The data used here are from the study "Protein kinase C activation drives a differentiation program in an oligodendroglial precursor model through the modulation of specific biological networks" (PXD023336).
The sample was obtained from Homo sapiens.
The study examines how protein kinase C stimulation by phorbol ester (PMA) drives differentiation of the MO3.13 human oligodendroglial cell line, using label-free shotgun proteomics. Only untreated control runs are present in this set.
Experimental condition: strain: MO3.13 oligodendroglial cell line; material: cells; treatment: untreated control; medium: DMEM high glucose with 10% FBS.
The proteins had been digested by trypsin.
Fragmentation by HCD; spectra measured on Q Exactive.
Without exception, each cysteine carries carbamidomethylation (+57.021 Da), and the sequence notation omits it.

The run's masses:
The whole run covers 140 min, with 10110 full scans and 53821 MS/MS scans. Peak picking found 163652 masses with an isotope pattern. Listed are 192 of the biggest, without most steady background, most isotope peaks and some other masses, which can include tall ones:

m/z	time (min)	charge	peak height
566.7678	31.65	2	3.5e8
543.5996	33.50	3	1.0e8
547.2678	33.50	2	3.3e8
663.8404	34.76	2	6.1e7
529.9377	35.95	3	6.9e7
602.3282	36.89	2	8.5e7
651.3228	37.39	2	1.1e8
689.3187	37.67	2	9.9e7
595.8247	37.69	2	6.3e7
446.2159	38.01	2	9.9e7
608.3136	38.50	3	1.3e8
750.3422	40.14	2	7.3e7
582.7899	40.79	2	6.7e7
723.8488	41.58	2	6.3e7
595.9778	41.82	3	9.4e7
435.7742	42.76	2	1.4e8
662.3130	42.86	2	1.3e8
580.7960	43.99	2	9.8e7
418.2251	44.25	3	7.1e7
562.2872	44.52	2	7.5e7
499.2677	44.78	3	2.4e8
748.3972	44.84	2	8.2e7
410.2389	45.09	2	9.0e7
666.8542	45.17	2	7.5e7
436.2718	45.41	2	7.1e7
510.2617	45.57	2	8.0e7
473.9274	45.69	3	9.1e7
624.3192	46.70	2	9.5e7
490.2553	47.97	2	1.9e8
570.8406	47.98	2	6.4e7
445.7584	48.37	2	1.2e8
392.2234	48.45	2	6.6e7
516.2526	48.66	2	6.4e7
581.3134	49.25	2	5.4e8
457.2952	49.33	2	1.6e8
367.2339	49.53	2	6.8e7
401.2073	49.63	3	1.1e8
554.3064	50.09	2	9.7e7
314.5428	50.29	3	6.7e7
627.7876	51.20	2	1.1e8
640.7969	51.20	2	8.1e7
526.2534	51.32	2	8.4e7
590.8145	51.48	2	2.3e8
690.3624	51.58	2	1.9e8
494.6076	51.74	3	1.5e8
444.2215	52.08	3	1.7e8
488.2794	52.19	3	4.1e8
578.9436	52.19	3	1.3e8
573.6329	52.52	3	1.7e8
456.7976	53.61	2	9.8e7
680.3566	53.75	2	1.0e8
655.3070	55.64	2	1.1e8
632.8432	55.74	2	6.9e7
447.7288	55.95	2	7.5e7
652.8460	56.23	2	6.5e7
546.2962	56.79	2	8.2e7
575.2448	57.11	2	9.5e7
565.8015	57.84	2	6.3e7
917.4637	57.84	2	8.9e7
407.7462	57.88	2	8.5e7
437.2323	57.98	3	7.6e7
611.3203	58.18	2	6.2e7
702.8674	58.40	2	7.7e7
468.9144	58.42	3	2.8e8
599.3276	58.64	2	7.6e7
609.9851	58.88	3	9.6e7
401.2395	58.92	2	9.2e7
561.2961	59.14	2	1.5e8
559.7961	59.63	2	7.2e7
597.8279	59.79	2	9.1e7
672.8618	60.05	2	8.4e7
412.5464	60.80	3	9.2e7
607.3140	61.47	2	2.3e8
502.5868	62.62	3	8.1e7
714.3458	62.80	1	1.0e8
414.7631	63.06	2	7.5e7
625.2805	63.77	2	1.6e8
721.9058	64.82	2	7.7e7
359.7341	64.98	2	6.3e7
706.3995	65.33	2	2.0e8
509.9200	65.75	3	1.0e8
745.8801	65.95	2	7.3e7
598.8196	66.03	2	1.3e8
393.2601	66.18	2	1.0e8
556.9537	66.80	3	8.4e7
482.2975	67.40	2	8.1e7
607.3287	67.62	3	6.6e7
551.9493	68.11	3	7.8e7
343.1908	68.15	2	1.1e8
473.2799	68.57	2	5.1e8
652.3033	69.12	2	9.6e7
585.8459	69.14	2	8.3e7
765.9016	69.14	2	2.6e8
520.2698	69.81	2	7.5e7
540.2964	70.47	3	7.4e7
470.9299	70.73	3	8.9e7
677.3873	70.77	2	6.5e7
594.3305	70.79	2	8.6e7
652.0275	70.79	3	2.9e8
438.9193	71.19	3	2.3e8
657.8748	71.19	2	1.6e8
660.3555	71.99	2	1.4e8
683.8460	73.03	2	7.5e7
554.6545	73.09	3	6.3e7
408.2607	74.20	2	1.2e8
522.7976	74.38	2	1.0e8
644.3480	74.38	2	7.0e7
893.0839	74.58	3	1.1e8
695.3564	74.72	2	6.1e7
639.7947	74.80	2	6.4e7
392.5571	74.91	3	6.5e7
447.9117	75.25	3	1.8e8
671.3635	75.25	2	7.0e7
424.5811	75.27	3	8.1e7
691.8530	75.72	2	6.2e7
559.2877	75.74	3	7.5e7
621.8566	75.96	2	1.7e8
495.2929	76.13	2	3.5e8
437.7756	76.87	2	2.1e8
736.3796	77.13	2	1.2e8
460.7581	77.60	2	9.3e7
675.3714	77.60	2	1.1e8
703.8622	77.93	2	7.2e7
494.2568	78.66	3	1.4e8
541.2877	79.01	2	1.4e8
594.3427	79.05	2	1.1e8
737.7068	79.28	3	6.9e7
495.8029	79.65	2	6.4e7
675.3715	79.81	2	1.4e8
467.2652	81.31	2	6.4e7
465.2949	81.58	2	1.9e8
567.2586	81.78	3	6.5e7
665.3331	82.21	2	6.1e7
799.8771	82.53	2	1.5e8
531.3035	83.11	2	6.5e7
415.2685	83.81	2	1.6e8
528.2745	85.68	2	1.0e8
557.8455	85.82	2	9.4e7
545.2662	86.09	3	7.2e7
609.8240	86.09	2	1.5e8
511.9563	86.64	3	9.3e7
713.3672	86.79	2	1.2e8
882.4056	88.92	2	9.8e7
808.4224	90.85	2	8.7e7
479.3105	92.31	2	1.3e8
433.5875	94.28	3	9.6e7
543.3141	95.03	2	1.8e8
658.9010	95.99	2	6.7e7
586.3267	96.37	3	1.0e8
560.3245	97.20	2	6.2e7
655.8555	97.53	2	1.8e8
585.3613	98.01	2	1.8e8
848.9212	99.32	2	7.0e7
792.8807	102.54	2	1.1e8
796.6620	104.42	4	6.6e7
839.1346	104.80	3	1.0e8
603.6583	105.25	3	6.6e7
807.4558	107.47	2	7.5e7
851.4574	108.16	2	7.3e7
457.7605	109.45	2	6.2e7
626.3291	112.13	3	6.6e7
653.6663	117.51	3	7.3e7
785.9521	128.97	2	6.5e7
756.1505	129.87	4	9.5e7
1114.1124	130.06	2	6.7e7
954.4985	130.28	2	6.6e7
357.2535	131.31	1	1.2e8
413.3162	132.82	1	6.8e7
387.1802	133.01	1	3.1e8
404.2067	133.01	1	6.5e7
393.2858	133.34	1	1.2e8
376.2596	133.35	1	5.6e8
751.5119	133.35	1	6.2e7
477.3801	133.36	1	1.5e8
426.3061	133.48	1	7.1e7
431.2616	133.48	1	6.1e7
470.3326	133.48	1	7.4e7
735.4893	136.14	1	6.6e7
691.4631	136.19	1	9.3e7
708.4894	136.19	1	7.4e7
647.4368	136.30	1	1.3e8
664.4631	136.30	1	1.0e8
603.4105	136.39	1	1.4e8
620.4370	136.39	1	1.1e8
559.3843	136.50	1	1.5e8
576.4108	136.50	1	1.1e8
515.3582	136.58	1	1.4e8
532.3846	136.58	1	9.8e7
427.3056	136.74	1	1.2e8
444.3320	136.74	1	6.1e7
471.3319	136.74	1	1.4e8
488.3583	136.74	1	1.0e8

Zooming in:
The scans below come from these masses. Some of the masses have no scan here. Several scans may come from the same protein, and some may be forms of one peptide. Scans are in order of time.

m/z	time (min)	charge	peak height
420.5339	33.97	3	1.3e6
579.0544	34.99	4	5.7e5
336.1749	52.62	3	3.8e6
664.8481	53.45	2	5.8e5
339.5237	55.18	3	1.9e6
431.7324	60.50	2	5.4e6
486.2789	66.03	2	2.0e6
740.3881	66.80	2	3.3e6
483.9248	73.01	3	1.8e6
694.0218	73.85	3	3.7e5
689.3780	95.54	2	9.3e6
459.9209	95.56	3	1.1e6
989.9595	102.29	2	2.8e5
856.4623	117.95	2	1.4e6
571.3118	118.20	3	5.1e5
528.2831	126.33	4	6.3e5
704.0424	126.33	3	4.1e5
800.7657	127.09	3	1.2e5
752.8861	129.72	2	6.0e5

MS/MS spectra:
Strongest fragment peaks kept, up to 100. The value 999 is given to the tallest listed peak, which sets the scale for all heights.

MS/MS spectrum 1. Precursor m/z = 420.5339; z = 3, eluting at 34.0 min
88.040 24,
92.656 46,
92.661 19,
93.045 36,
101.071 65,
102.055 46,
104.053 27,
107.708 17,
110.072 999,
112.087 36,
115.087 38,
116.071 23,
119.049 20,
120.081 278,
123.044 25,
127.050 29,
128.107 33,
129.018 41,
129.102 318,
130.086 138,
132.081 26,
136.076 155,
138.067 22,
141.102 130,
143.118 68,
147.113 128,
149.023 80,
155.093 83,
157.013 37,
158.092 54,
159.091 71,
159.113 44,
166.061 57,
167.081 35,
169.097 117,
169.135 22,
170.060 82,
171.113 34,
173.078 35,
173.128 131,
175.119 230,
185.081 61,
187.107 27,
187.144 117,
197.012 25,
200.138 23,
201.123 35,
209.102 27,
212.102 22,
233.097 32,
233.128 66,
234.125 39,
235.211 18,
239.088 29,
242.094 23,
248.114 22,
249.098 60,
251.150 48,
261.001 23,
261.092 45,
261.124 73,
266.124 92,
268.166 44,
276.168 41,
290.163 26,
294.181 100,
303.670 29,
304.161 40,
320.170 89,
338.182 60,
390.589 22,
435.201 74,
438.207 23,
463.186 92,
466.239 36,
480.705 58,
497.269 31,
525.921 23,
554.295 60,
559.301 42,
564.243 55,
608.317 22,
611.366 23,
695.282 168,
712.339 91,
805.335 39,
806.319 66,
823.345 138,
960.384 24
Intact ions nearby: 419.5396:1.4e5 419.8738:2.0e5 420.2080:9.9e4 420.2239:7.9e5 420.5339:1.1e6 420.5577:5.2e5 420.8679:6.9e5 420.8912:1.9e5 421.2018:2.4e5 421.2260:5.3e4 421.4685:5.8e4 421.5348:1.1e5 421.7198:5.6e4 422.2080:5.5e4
Proposed peptide: VSIHQMEMER
Probability: 0.99
Protein: DNA replication complex GINS protein SLD5 (GINS4, Q9BRT9)
Annotation:
101.071	Q immonium
102.055	E immonium
104.053	M immonium
110.072	H immonium
112.087	R-NH3 immonium
158.092	y1-NH3
159.113	a2
169.097	b2-H2O
175.119	y1
187.107	b2
304.161	y2
320.170	internal SIH-H2O
338.182	internal SIH
435.201	y3
466.239	internal SIHQ
480.705	y7++
564.243	y4
695.282	y5
805.335	y6-H2O
806.319	y6-NH3
823.345	y6

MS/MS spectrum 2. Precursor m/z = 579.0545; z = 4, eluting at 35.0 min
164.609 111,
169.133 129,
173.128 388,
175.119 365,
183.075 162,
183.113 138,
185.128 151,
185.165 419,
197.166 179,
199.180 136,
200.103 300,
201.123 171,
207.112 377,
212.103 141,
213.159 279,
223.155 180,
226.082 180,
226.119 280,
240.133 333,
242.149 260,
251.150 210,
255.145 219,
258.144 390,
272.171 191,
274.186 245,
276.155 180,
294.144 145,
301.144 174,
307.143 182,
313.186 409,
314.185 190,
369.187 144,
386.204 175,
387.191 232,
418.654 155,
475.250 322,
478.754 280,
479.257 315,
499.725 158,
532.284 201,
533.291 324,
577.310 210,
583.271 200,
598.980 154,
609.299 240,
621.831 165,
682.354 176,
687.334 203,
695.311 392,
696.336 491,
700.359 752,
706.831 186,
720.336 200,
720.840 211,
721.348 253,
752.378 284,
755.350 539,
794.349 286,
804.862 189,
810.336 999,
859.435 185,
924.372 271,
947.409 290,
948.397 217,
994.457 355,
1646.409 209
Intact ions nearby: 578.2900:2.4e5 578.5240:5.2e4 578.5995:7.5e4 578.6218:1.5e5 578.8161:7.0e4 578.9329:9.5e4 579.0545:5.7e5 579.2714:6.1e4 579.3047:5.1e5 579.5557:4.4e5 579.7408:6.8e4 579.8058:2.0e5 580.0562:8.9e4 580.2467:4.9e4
Proposed peptide: no confident match

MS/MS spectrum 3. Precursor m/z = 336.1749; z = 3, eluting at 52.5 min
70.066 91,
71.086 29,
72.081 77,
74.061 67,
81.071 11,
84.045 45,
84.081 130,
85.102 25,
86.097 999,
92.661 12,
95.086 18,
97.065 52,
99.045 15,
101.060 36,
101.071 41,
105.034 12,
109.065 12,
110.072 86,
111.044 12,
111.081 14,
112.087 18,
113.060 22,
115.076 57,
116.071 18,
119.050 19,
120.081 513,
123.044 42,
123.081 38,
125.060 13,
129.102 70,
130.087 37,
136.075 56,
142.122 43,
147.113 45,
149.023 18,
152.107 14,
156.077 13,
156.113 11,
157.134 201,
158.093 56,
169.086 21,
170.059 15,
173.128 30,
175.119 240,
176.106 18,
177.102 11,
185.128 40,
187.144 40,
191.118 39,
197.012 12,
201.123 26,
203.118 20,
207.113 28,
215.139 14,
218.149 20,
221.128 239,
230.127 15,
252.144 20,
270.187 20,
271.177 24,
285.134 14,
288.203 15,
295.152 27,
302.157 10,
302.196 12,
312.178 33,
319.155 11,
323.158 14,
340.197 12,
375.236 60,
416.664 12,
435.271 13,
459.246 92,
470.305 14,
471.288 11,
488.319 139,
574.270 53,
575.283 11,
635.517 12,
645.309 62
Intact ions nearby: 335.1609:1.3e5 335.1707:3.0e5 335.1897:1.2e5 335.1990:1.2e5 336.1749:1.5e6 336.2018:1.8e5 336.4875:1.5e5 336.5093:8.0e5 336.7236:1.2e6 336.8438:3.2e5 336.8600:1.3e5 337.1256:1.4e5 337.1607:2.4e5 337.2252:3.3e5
Proposed peptide: ITFADFHR
Probability: 0.99
Protein: Lysophosphatidylcholine acyltransferase 1 (LPCAT1, Q8NF37)
Annotation:
74.061	T immonium
86.097	L/I immonium
110.072	H immonium
112.087	R-NH3 immonium
120.081	F immonium
158.093	y1-NH3
175.119	y1
187.144	a2
215.139	b2
230.127	y3++
285.134	internal FH
295.152	y2-NH3
312.178	y2
323.158	y5++
459.246	y3
574.270	y4
645.309	y5

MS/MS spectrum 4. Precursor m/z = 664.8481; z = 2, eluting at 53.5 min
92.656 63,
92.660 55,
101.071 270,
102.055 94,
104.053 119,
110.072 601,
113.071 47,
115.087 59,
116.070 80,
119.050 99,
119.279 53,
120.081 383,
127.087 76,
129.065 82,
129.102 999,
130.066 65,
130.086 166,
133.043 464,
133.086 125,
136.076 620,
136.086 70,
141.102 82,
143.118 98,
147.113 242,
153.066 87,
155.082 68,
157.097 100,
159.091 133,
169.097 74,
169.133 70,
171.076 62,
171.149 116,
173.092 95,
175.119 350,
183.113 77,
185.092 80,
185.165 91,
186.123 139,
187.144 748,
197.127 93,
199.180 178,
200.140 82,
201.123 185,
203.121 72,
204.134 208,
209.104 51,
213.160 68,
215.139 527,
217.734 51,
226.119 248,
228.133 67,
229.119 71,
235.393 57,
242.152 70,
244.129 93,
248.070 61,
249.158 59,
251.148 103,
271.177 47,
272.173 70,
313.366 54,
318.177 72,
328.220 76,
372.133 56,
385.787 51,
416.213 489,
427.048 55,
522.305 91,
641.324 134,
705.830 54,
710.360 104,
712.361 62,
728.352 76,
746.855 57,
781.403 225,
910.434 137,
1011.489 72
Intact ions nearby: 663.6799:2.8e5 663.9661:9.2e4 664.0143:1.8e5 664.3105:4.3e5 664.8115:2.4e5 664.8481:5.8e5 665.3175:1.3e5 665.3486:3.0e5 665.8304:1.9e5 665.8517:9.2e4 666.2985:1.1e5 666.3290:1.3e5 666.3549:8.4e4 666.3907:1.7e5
Proposed peptide: TLLLCSPQPDGK
Probability: 0.99
Protein: tRNA-splicing endonuclease subunit Sen34 (TSEN34, Q9BSV6)
Annotation:
101.071	Q immonium
129.102	y1-H2O
130.086	y1-NH3
133.043	C(cam) immonium
147.113	y1
186.123	y2-H2O
187.144	a2
197.127	b2-H2O
204.134	y2
215.139	b2
328.220	b3
416.213	y4
641.324	y6
728.352	y7

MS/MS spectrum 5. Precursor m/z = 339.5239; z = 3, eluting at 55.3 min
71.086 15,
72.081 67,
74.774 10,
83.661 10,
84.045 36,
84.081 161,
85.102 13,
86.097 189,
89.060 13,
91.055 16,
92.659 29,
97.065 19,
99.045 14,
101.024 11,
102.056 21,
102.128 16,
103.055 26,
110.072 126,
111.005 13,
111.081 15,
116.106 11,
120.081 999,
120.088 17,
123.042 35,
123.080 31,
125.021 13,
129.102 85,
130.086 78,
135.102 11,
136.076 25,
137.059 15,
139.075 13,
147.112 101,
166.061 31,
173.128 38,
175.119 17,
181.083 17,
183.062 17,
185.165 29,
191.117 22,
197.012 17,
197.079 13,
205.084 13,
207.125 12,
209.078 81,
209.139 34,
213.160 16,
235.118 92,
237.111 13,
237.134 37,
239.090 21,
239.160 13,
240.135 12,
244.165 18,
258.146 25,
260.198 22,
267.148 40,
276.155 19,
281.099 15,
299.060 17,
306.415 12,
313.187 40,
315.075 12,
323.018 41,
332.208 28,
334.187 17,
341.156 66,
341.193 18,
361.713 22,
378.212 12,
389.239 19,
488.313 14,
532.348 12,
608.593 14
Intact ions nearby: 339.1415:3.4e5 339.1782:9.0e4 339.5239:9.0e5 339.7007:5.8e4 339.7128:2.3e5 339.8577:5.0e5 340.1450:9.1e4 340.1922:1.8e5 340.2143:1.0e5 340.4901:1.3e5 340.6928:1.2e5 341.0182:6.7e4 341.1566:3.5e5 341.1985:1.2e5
Proposed peptide: FFPHVLEK
Probability: 0.99
Protein: DNA replication complex GINS protein SLD5 (GINS4, Q9BRT9)
Annotation:
72.081	V immonium
84.045	E-H2O immonium
84.081	K-NH3 immonium
86.097	L/I immonium
102.056	E immonium
110.072	H immonium
120.081	F immonium
129.102	y1-H2O
130.086	y1-NH3
147.112	y1
185.165	internal VL-CO
207.125	internal PH-CO
209.139	internal HV-CO
213.160	internal VL
235.118	internal PH
237.134	internal HV
258.146	y2-H2O
267.148	a2
276.155	y2
313.187	y5++
334.187	internal PHV
361.713	y6++
389.239	y3
488.313	y4

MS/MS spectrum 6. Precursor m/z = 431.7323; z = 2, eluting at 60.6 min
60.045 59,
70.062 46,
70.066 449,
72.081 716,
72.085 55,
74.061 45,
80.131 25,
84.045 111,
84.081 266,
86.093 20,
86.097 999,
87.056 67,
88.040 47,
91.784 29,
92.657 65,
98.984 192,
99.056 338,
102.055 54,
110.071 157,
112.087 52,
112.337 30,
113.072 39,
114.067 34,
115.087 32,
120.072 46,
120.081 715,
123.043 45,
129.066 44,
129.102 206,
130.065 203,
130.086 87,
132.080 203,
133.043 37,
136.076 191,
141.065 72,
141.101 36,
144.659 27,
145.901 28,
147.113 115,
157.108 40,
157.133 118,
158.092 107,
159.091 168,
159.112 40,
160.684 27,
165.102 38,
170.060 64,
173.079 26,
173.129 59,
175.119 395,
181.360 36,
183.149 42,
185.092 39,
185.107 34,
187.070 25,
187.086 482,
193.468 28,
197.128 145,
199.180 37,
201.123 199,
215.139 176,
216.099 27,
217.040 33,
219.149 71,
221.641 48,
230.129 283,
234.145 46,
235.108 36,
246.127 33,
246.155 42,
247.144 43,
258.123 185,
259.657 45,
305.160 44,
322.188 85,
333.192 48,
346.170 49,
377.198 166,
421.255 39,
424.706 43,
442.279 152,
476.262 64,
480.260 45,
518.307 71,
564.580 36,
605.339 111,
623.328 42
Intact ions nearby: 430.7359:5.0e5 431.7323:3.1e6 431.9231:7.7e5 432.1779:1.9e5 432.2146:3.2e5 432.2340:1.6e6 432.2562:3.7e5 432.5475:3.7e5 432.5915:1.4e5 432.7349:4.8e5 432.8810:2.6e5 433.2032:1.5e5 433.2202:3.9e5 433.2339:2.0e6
Proposed peptide: AWSPVFR
Probability: 0.95
Protein: Translation initiation factor eIF2B subunit epsilon (EIF2B5, Q13144)
Annotation:
60.045	S immonium
70.066	P immonium
72.081	V immonium
112.087	R-NH3 immonium
120.081	F immonium
157.108	y1-H2O
158.092	y1-NH3
159.091	W immonium
175.119	y1
230.129	a2
258.123	b2
259.657	y4++
305.160	y2-NH3
322.188	y2
421.255	y3
518.307	y4
605.339	y5

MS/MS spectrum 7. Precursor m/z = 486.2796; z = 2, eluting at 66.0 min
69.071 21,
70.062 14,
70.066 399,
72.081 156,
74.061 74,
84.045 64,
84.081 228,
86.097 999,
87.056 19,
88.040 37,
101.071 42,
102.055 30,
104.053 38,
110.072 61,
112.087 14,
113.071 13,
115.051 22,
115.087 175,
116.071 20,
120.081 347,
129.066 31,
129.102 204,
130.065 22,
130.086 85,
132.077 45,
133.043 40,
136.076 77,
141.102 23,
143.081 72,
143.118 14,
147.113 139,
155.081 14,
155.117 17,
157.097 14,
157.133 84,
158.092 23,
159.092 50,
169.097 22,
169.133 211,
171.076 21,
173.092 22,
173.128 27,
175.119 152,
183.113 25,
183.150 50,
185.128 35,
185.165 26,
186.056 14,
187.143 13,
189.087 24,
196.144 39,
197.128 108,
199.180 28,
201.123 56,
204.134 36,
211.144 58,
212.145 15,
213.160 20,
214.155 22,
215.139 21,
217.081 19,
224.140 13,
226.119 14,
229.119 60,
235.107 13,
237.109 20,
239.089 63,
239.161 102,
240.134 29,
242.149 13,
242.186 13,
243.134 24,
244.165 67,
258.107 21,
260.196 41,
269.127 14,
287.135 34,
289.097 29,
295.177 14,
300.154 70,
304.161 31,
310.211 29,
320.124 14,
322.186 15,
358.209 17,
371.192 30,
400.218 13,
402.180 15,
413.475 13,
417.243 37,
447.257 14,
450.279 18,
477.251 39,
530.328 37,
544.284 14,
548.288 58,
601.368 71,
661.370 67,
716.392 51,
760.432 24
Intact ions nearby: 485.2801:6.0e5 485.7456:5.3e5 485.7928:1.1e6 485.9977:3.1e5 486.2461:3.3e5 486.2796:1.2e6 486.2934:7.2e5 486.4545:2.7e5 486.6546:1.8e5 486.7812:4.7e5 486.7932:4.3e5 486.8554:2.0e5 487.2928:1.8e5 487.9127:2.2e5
Proposed peptide: LAADALLER
Probability: 0.99
Protein: Protein FAM83C (FAM83C, Q9BQN1)
Annotation:
84.045	E-H2O immonium
86.097	L/I immonium
88.040	D immonium
102.055	E immonium
112.087	R-NH3 immonium
157.133	a2
158.092	y1-NH3
175.119	y1
185.128	b2
258.107	internal AAD
287.135	y2-NH3
300.154	internal DAL
304.161	y2
371.192	b4
400.218	y3-NH3
417.243	y3
530.328	y4
601.368	y5
716.392	y6

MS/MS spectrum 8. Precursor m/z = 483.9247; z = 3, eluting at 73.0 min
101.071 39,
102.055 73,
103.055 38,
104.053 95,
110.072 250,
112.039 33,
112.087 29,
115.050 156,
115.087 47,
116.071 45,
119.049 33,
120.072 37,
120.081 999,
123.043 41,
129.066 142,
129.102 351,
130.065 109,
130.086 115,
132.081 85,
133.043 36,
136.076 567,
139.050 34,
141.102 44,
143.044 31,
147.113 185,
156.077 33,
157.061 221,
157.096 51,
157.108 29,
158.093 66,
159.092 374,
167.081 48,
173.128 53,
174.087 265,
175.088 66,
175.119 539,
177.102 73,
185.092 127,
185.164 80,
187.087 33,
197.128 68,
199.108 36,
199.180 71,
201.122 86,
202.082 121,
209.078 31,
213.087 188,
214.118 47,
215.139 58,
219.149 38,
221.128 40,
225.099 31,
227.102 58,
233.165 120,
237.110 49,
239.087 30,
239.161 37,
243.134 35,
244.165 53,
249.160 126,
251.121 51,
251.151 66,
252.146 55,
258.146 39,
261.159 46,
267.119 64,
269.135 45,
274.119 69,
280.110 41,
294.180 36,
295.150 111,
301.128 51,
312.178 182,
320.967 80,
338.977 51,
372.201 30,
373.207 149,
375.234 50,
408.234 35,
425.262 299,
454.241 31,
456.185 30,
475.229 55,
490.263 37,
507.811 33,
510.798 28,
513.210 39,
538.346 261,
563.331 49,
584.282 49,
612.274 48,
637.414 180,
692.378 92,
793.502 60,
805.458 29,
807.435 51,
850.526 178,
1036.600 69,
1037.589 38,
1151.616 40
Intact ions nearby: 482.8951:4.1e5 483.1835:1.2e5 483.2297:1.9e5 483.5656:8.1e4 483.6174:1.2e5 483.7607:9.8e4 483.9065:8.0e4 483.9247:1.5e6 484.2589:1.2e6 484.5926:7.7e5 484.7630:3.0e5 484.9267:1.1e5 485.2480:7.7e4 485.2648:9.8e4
Proposed peptide: NSPDWGGVVILHR
Probability: 0.99
Protein: Alanyl-tRNA editing protein Aarsd1 (AARSD1, Q9BTE6)
Annotation:
110.072	H immonium
112.087	R-NH3 immonium
157.108	y1-H2O
158.093	y1-NH3
159.092	W immonium
174.087	a2
175.119	y1
202.082	b2
214.118	internal GGV
295.150	y2-NH3
301.128	internal WGG
312.178	y2
408.234	y3-NH3
425.262	y3
456.185	internal PDWG
513.210	internal PDWGG
538.346	y4
612.274	internal PDWGGV
637.414	y5
793.502	y7
850.526	y8
1036.600	y9

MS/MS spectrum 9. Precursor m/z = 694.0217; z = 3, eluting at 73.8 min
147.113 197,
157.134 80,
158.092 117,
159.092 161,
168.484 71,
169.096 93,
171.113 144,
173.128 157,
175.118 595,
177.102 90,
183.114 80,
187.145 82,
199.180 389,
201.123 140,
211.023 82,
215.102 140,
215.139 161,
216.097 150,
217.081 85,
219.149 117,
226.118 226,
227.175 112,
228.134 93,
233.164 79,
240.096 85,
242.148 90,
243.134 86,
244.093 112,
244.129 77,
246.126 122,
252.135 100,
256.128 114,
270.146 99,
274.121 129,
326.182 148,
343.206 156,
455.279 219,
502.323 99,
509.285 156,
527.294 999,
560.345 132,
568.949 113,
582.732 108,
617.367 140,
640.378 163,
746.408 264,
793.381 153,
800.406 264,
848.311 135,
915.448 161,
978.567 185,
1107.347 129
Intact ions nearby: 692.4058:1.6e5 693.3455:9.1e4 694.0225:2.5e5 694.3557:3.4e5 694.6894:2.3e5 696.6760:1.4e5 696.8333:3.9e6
Proposed peptide: VDSPSHGLVTSSLCIPSPAR
Probability: 0.90
Protein: Death domain-associated protein 6 (DAXX, Q9UER7)
Annotation:
158.092	y1-NH3
175.118	y1
215.102	b2
256.128	internal SPA
326.182	y3-NH3
343.206	y3
509.285	y5-H2O
527.294	y5
640.378	y6
793.381	b8
800.406	y7

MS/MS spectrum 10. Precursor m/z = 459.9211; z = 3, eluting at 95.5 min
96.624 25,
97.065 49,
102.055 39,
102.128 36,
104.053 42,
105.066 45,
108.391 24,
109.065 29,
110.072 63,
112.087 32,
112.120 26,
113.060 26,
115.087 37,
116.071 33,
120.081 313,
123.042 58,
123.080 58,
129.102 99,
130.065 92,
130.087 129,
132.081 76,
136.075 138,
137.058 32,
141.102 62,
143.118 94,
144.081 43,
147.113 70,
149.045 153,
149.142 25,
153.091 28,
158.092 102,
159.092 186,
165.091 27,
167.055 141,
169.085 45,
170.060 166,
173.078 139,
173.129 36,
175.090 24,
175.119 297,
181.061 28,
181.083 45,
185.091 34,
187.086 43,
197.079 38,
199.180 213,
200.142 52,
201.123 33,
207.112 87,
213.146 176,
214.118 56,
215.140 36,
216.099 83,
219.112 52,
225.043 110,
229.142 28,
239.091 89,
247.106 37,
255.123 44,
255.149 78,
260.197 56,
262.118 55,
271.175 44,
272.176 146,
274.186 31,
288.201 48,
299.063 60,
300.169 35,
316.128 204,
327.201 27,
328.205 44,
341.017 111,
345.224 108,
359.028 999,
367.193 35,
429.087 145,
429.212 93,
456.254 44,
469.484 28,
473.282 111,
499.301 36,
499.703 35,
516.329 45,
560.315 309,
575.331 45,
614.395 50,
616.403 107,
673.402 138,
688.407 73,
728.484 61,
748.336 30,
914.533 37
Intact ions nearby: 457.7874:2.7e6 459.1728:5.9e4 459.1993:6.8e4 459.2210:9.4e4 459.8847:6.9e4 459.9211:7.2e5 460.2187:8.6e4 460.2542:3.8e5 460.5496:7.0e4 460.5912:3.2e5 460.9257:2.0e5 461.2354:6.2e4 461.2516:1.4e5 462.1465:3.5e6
Proposed peptide: TTNFAGILSQGLR
Probability: 0.99
Protein: Poly [ADP-ribose] polymerase 1 (PARP1, P09874)
Annotation:
112.087	R-NH3 immonium
120.081	F immonium
158.092	y1-NH3
175.119	y1
185.091	b2-H2O
271.175	y2-NH3
288.201	y2
345.224	y3
456.254	y4-NH3
473.282	y4
560.315	y5
673.402	y6
914.533	y9

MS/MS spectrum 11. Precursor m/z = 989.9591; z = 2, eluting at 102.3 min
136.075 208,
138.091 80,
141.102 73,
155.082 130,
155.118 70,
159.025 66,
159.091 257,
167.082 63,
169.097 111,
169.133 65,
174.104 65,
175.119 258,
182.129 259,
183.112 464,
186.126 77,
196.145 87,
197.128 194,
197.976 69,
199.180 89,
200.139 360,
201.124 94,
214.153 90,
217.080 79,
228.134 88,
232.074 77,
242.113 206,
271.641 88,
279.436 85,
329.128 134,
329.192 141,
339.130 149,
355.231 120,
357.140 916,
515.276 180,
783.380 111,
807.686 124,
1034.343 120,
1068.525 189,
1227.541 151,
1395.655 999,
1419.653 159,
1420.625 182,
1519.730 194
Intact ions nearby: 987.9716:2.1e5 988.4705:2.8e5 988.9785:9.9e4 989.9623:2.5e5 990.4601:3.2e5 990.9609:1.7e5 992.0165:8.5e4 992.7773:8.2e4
Proposed peptide: QVPGSDPACYEFLWGPR
Probability: 0.90
Protein: Melanoma-associated antigen 3 (MAGEA3, P43357) (or a close relative)
Annotation:
136.075	Y immonium
159.091	W immonium
175.119	y1
200.139	a2
228.134	b2
242.113	internal PGS
329.128	internal PAC
329.192	y3
357.140	internal PGSD
515.276	y4
1227.541	y9
1395.655	y11

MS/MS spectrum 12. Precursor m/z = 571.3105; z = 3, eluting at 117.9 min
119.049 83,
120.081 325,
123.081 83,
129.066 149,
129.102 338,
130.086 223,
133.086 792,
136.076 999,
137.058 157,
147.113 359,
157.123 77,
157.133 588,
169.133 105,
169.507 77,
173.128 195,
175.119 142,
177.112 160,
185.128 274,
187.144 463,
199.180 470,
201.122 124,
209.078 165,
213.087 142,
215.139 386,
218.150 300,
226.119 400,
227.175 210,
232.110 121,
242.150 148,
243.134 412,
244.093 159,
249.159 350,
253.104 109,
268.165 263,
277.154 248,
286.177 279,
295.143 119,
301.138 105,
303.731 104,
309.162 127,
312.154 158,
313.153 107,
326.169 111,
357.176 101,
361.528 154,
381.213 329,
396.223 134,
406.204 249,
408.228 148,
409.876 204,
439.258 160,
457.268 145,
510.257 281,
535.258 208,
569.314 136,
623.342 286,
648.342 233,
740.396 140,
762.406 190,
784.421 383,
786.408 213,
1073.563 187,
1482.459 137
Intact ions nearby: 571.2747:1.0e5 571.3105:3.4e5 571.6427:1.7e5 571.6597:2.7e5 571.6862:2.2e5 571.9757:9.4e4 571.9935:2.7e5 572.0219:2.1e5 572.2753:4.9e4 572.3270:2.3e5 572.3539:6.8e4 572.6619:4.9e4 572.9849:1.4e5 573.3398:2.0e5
Proposed peptide: LLETIDQLYLEYAK
Probability: 0.99
Protein: Alpha-actinin-1 (ACTN1, P12814)
Annotation:
129.102	y1-H2O
130.086	y1-NH3
136.076	Y immonium
147.113	y1
199.180	a2
201.122	y2-NH3
218.150	y2
227.175	b2
357.176	internal IDQ
381.213	y3
439.258	b4-H2O
457.268	b4
510.257	y4
623.342	y5
786.408	y6
Probably mixed in: AITIAGIPQSIIECVK (3+, m/z 571.66): b2 185.128, b3 286.177, y4 535.258, y5 648.342, y9 1073.563

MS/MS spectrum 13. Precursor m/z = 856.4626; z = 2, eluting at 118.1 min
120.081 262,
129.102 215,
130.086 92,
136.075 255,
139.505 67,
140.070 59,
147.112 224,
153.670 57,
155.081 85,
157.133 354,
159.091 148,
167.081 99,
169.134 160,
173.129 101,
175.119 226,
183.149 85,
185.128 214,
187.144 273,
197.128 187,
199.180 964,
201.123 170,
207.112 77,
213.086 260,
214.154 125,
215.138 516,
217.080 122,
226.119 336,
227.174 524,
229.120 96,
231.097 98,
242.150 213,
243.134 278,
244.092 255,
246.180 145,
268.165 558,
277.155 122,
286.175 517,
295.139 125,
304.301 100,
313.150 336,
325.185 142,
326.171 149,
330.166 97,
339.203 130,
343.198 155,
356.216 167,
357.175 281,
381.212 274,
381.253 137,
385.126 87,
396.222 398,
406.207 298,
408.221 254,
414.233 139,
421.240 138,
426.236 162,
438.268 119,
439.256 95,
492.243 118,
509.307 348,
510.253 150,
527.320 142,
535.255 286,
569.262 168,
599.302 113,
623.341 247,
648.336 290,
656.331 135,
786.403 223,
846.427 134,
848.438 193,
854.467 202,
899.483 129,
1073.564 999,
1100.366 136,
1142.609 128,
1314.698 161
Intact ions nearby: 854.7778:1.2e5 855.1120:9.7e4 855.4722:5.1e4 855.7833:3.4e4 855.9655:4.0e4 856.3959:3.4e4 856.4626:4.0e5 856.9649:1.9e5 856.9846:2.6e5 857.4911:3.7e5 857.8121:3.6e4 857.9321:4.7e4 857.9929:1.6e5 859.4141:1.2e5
Same neutral mass as scan 12, in a different charge state and at about the same time. The peaks in common include scan 12's b2, y1, y3, y4, y5 and y6.
Proposed peptide: LLETIDQLYLEYAK
Probability: 0.99
Protein: Alpha-actinin-1 (ACTN1, P12814)
Annotation:
129.102	y1-H2O
130.086	y1-NH3
136.075	Y immonium
147.112	y1
199.180	a2
201.123	y2-NH3
227.174	b2
330.166	internal TID
356.216	b3
357.175	internal IDQ
381.212	y3
439.256	b4-H2O
492.243	y4-H2O
510.253	y4
569.262	internal YLEY
623.341	y5
786.403	y6
899.483	y7
Probably mixed in: AITIAGIPQSIIECVK (2+, m/z 856.98): b2 185.128, y2 246.180, b3 286.175, y3 406.207, b6 527.320, y4 535.255, y5 648.336, y9 1073.564, y12 1314.698

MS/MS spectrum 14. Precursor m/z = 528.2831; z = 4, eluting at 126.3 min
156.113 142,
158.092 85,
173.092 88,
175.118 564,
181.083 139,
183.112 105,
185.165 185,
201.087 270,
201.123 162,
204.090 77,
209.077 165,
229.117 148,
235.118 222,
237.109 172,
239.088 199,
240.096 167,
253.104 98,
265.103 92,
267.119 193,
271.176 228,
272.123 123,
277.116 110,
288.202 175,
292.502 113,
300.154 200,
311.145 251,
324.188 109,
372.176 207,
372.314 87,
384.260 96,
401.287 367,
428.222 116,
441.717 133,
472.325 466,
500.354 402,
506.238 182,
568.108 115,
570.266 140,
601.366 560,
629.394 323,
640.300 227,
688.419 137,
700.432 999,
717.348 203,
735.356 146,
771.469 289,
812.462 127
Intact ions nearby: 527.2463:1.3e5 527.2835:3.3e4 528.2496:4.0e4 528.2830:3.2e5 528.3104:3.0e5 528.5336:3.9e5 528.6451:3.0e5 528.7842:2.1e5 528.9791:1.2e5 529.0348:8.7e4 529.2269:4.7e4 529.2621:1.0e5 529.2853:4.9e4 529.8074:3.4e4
Proposed peptide: PHHYSIFEQASIVEALLR
Probability: 0.99
Protein: Mesoderm-specific transcript homolog protein (MEST, Q5EB52)
Annotation:
158.092	y1-NH3
173.092	internal EA-CO
175.118	y1
183.112	internal SI-H2O
201.087	internal EA
201.123	internal SI
229.117	internal VE
235.118	b2
271.176	y2-NH3
277.116	internal FE
288.202	y2
300.154	internal VEA
372.176	b3
384.260	y3-NH3
401.287	y3
441.717	b7++
472.325	y4
506.238	b8++
570.266	b9++
601.366	y5
640.300	b11-H2O++
700.432	y6
717.348	b6-H2O
735.356	b6

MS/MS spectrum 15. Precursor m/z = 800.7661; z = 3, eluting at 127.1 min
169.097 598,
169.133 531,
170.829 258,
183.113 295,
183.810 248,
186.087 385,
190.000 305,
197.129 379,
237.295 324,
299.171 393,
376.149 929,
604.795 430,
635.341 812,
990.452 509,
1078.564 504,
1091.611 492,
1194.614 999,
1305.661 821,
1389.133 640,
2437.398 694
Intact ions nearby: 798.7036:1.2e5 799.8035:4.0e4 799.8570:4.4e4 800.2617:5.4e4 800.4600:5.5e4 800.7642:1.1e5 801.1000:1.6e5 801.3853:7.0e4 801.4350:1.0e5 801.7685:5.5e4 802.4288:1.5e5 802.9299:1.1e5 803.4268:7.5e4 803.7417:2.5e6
Proposed peptide: NALNIVKNDLIAKVDELTCEK
Probability: 0.60
Protein: C-Jun-amino-terminal kinase-interacting protein 4 (SPAG9, O60271), if the peptide is right
Annotation:
186.087	b2
299.171	b3
1305.661	y11

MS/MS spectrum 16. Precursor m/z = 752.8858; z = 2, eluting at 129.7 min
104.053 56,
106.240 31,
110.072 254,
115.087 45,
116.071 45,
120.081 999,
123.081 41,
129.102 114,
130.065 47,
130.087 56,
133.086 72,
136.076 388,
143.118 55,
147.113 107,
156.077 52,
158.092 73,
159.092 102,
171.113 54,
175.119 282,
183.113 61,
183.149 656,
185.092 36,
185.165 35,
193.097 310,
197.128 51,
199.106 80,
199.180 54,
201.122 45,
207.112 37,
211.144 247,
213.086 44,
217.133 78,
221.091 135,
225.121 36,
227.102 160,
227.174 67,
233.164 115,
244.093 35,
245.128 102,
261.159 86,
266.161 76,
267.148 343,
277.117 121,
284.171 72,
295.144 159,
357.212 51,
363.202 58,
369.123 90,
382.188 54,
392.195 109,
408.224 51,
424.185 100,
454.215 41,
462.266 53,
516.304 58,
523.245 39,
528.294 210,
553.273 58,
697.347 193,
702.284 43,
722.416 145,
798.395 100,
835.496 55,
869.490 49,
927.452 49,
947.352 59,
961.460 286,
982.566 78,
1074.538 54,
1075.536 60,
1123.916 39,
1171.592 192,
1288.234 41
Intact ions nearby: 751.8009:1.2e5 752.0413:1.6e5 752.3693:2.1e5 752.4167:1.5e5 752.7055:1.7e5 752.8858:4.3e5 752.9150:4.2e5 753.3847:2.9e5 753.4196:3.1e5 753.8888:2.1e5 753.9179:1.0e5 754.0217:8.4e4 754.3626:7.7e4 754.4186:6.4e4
Proposed peptide: GYIPIYTPFFMR
Probability: 0.99
Protein: Serine--tRNA ligase, cytoplasmic (SARS1, P49591)
Annotation:
104.053	M immonium
120.081	F immonium
136.076	Y immonium
158.092	y1-NH3
175.119	y1
193.097	a2
221.091	b2
392.195	internal PFF
697.347	y5
798.395	y6
961.460	y7
1074.538	y8
1075.536	y8 isotope
1171.592	y9

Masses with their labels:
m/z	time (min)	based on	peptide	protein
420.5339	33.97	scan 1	VSIHQMEMER	GINS4
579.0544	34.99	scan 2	no label	-
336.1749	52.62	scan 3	ITFADFHR	LPCAT1
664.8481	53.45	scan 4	TLLLCSPQPDGK	TSEN34
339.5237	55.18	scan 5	FFPHVLEK	GINS4
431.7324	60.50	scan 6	AWSPVFR	EIF2B5
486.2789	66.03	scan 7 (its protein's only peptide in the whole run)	LAADALLER	FAM83C (rests on one peptide)
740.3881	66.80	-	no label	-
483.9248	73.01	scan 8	NSPDWGGVVILHR	AARSD1
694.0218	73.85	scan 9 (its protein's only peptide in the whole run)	VDSPSHGLVTSSLCIPSPAR	DAXX (rests on one peptide)
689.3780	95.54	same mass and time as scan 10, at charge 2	TTNFAGILSQGLR	PARP1
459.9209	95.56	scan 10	TTNFAGILSQGLR	PARP1
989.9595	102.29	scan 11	QVPGSDPACYEFLWGPR	MAGEA3 (or a close relative)
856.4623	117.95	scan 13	LLETIDQLYLEYAK	ACTN1
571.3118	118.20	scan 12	LLETIDQLYLEYAK	ACTN1
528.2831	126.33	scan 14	PHHYSIFEQASIVEALLR	MEST
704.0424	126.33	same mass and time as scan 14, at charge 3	PHHYSIFEQASIVEALLR	MEST
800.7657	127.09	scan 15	NALNIVKNDLIAKVDELTCEK (uncertain)	SPAG9, if the peptide is right
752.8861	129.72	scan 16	GYIPIYTPFFMR	SARS1

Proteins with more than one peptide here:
- Scans 1 and 5: 2 peptides of DNA replication complex GINS protein SLD5 (GINS4, Q9BRT9). These scans cover residues 75-84 and 103-110 of its 223 residues.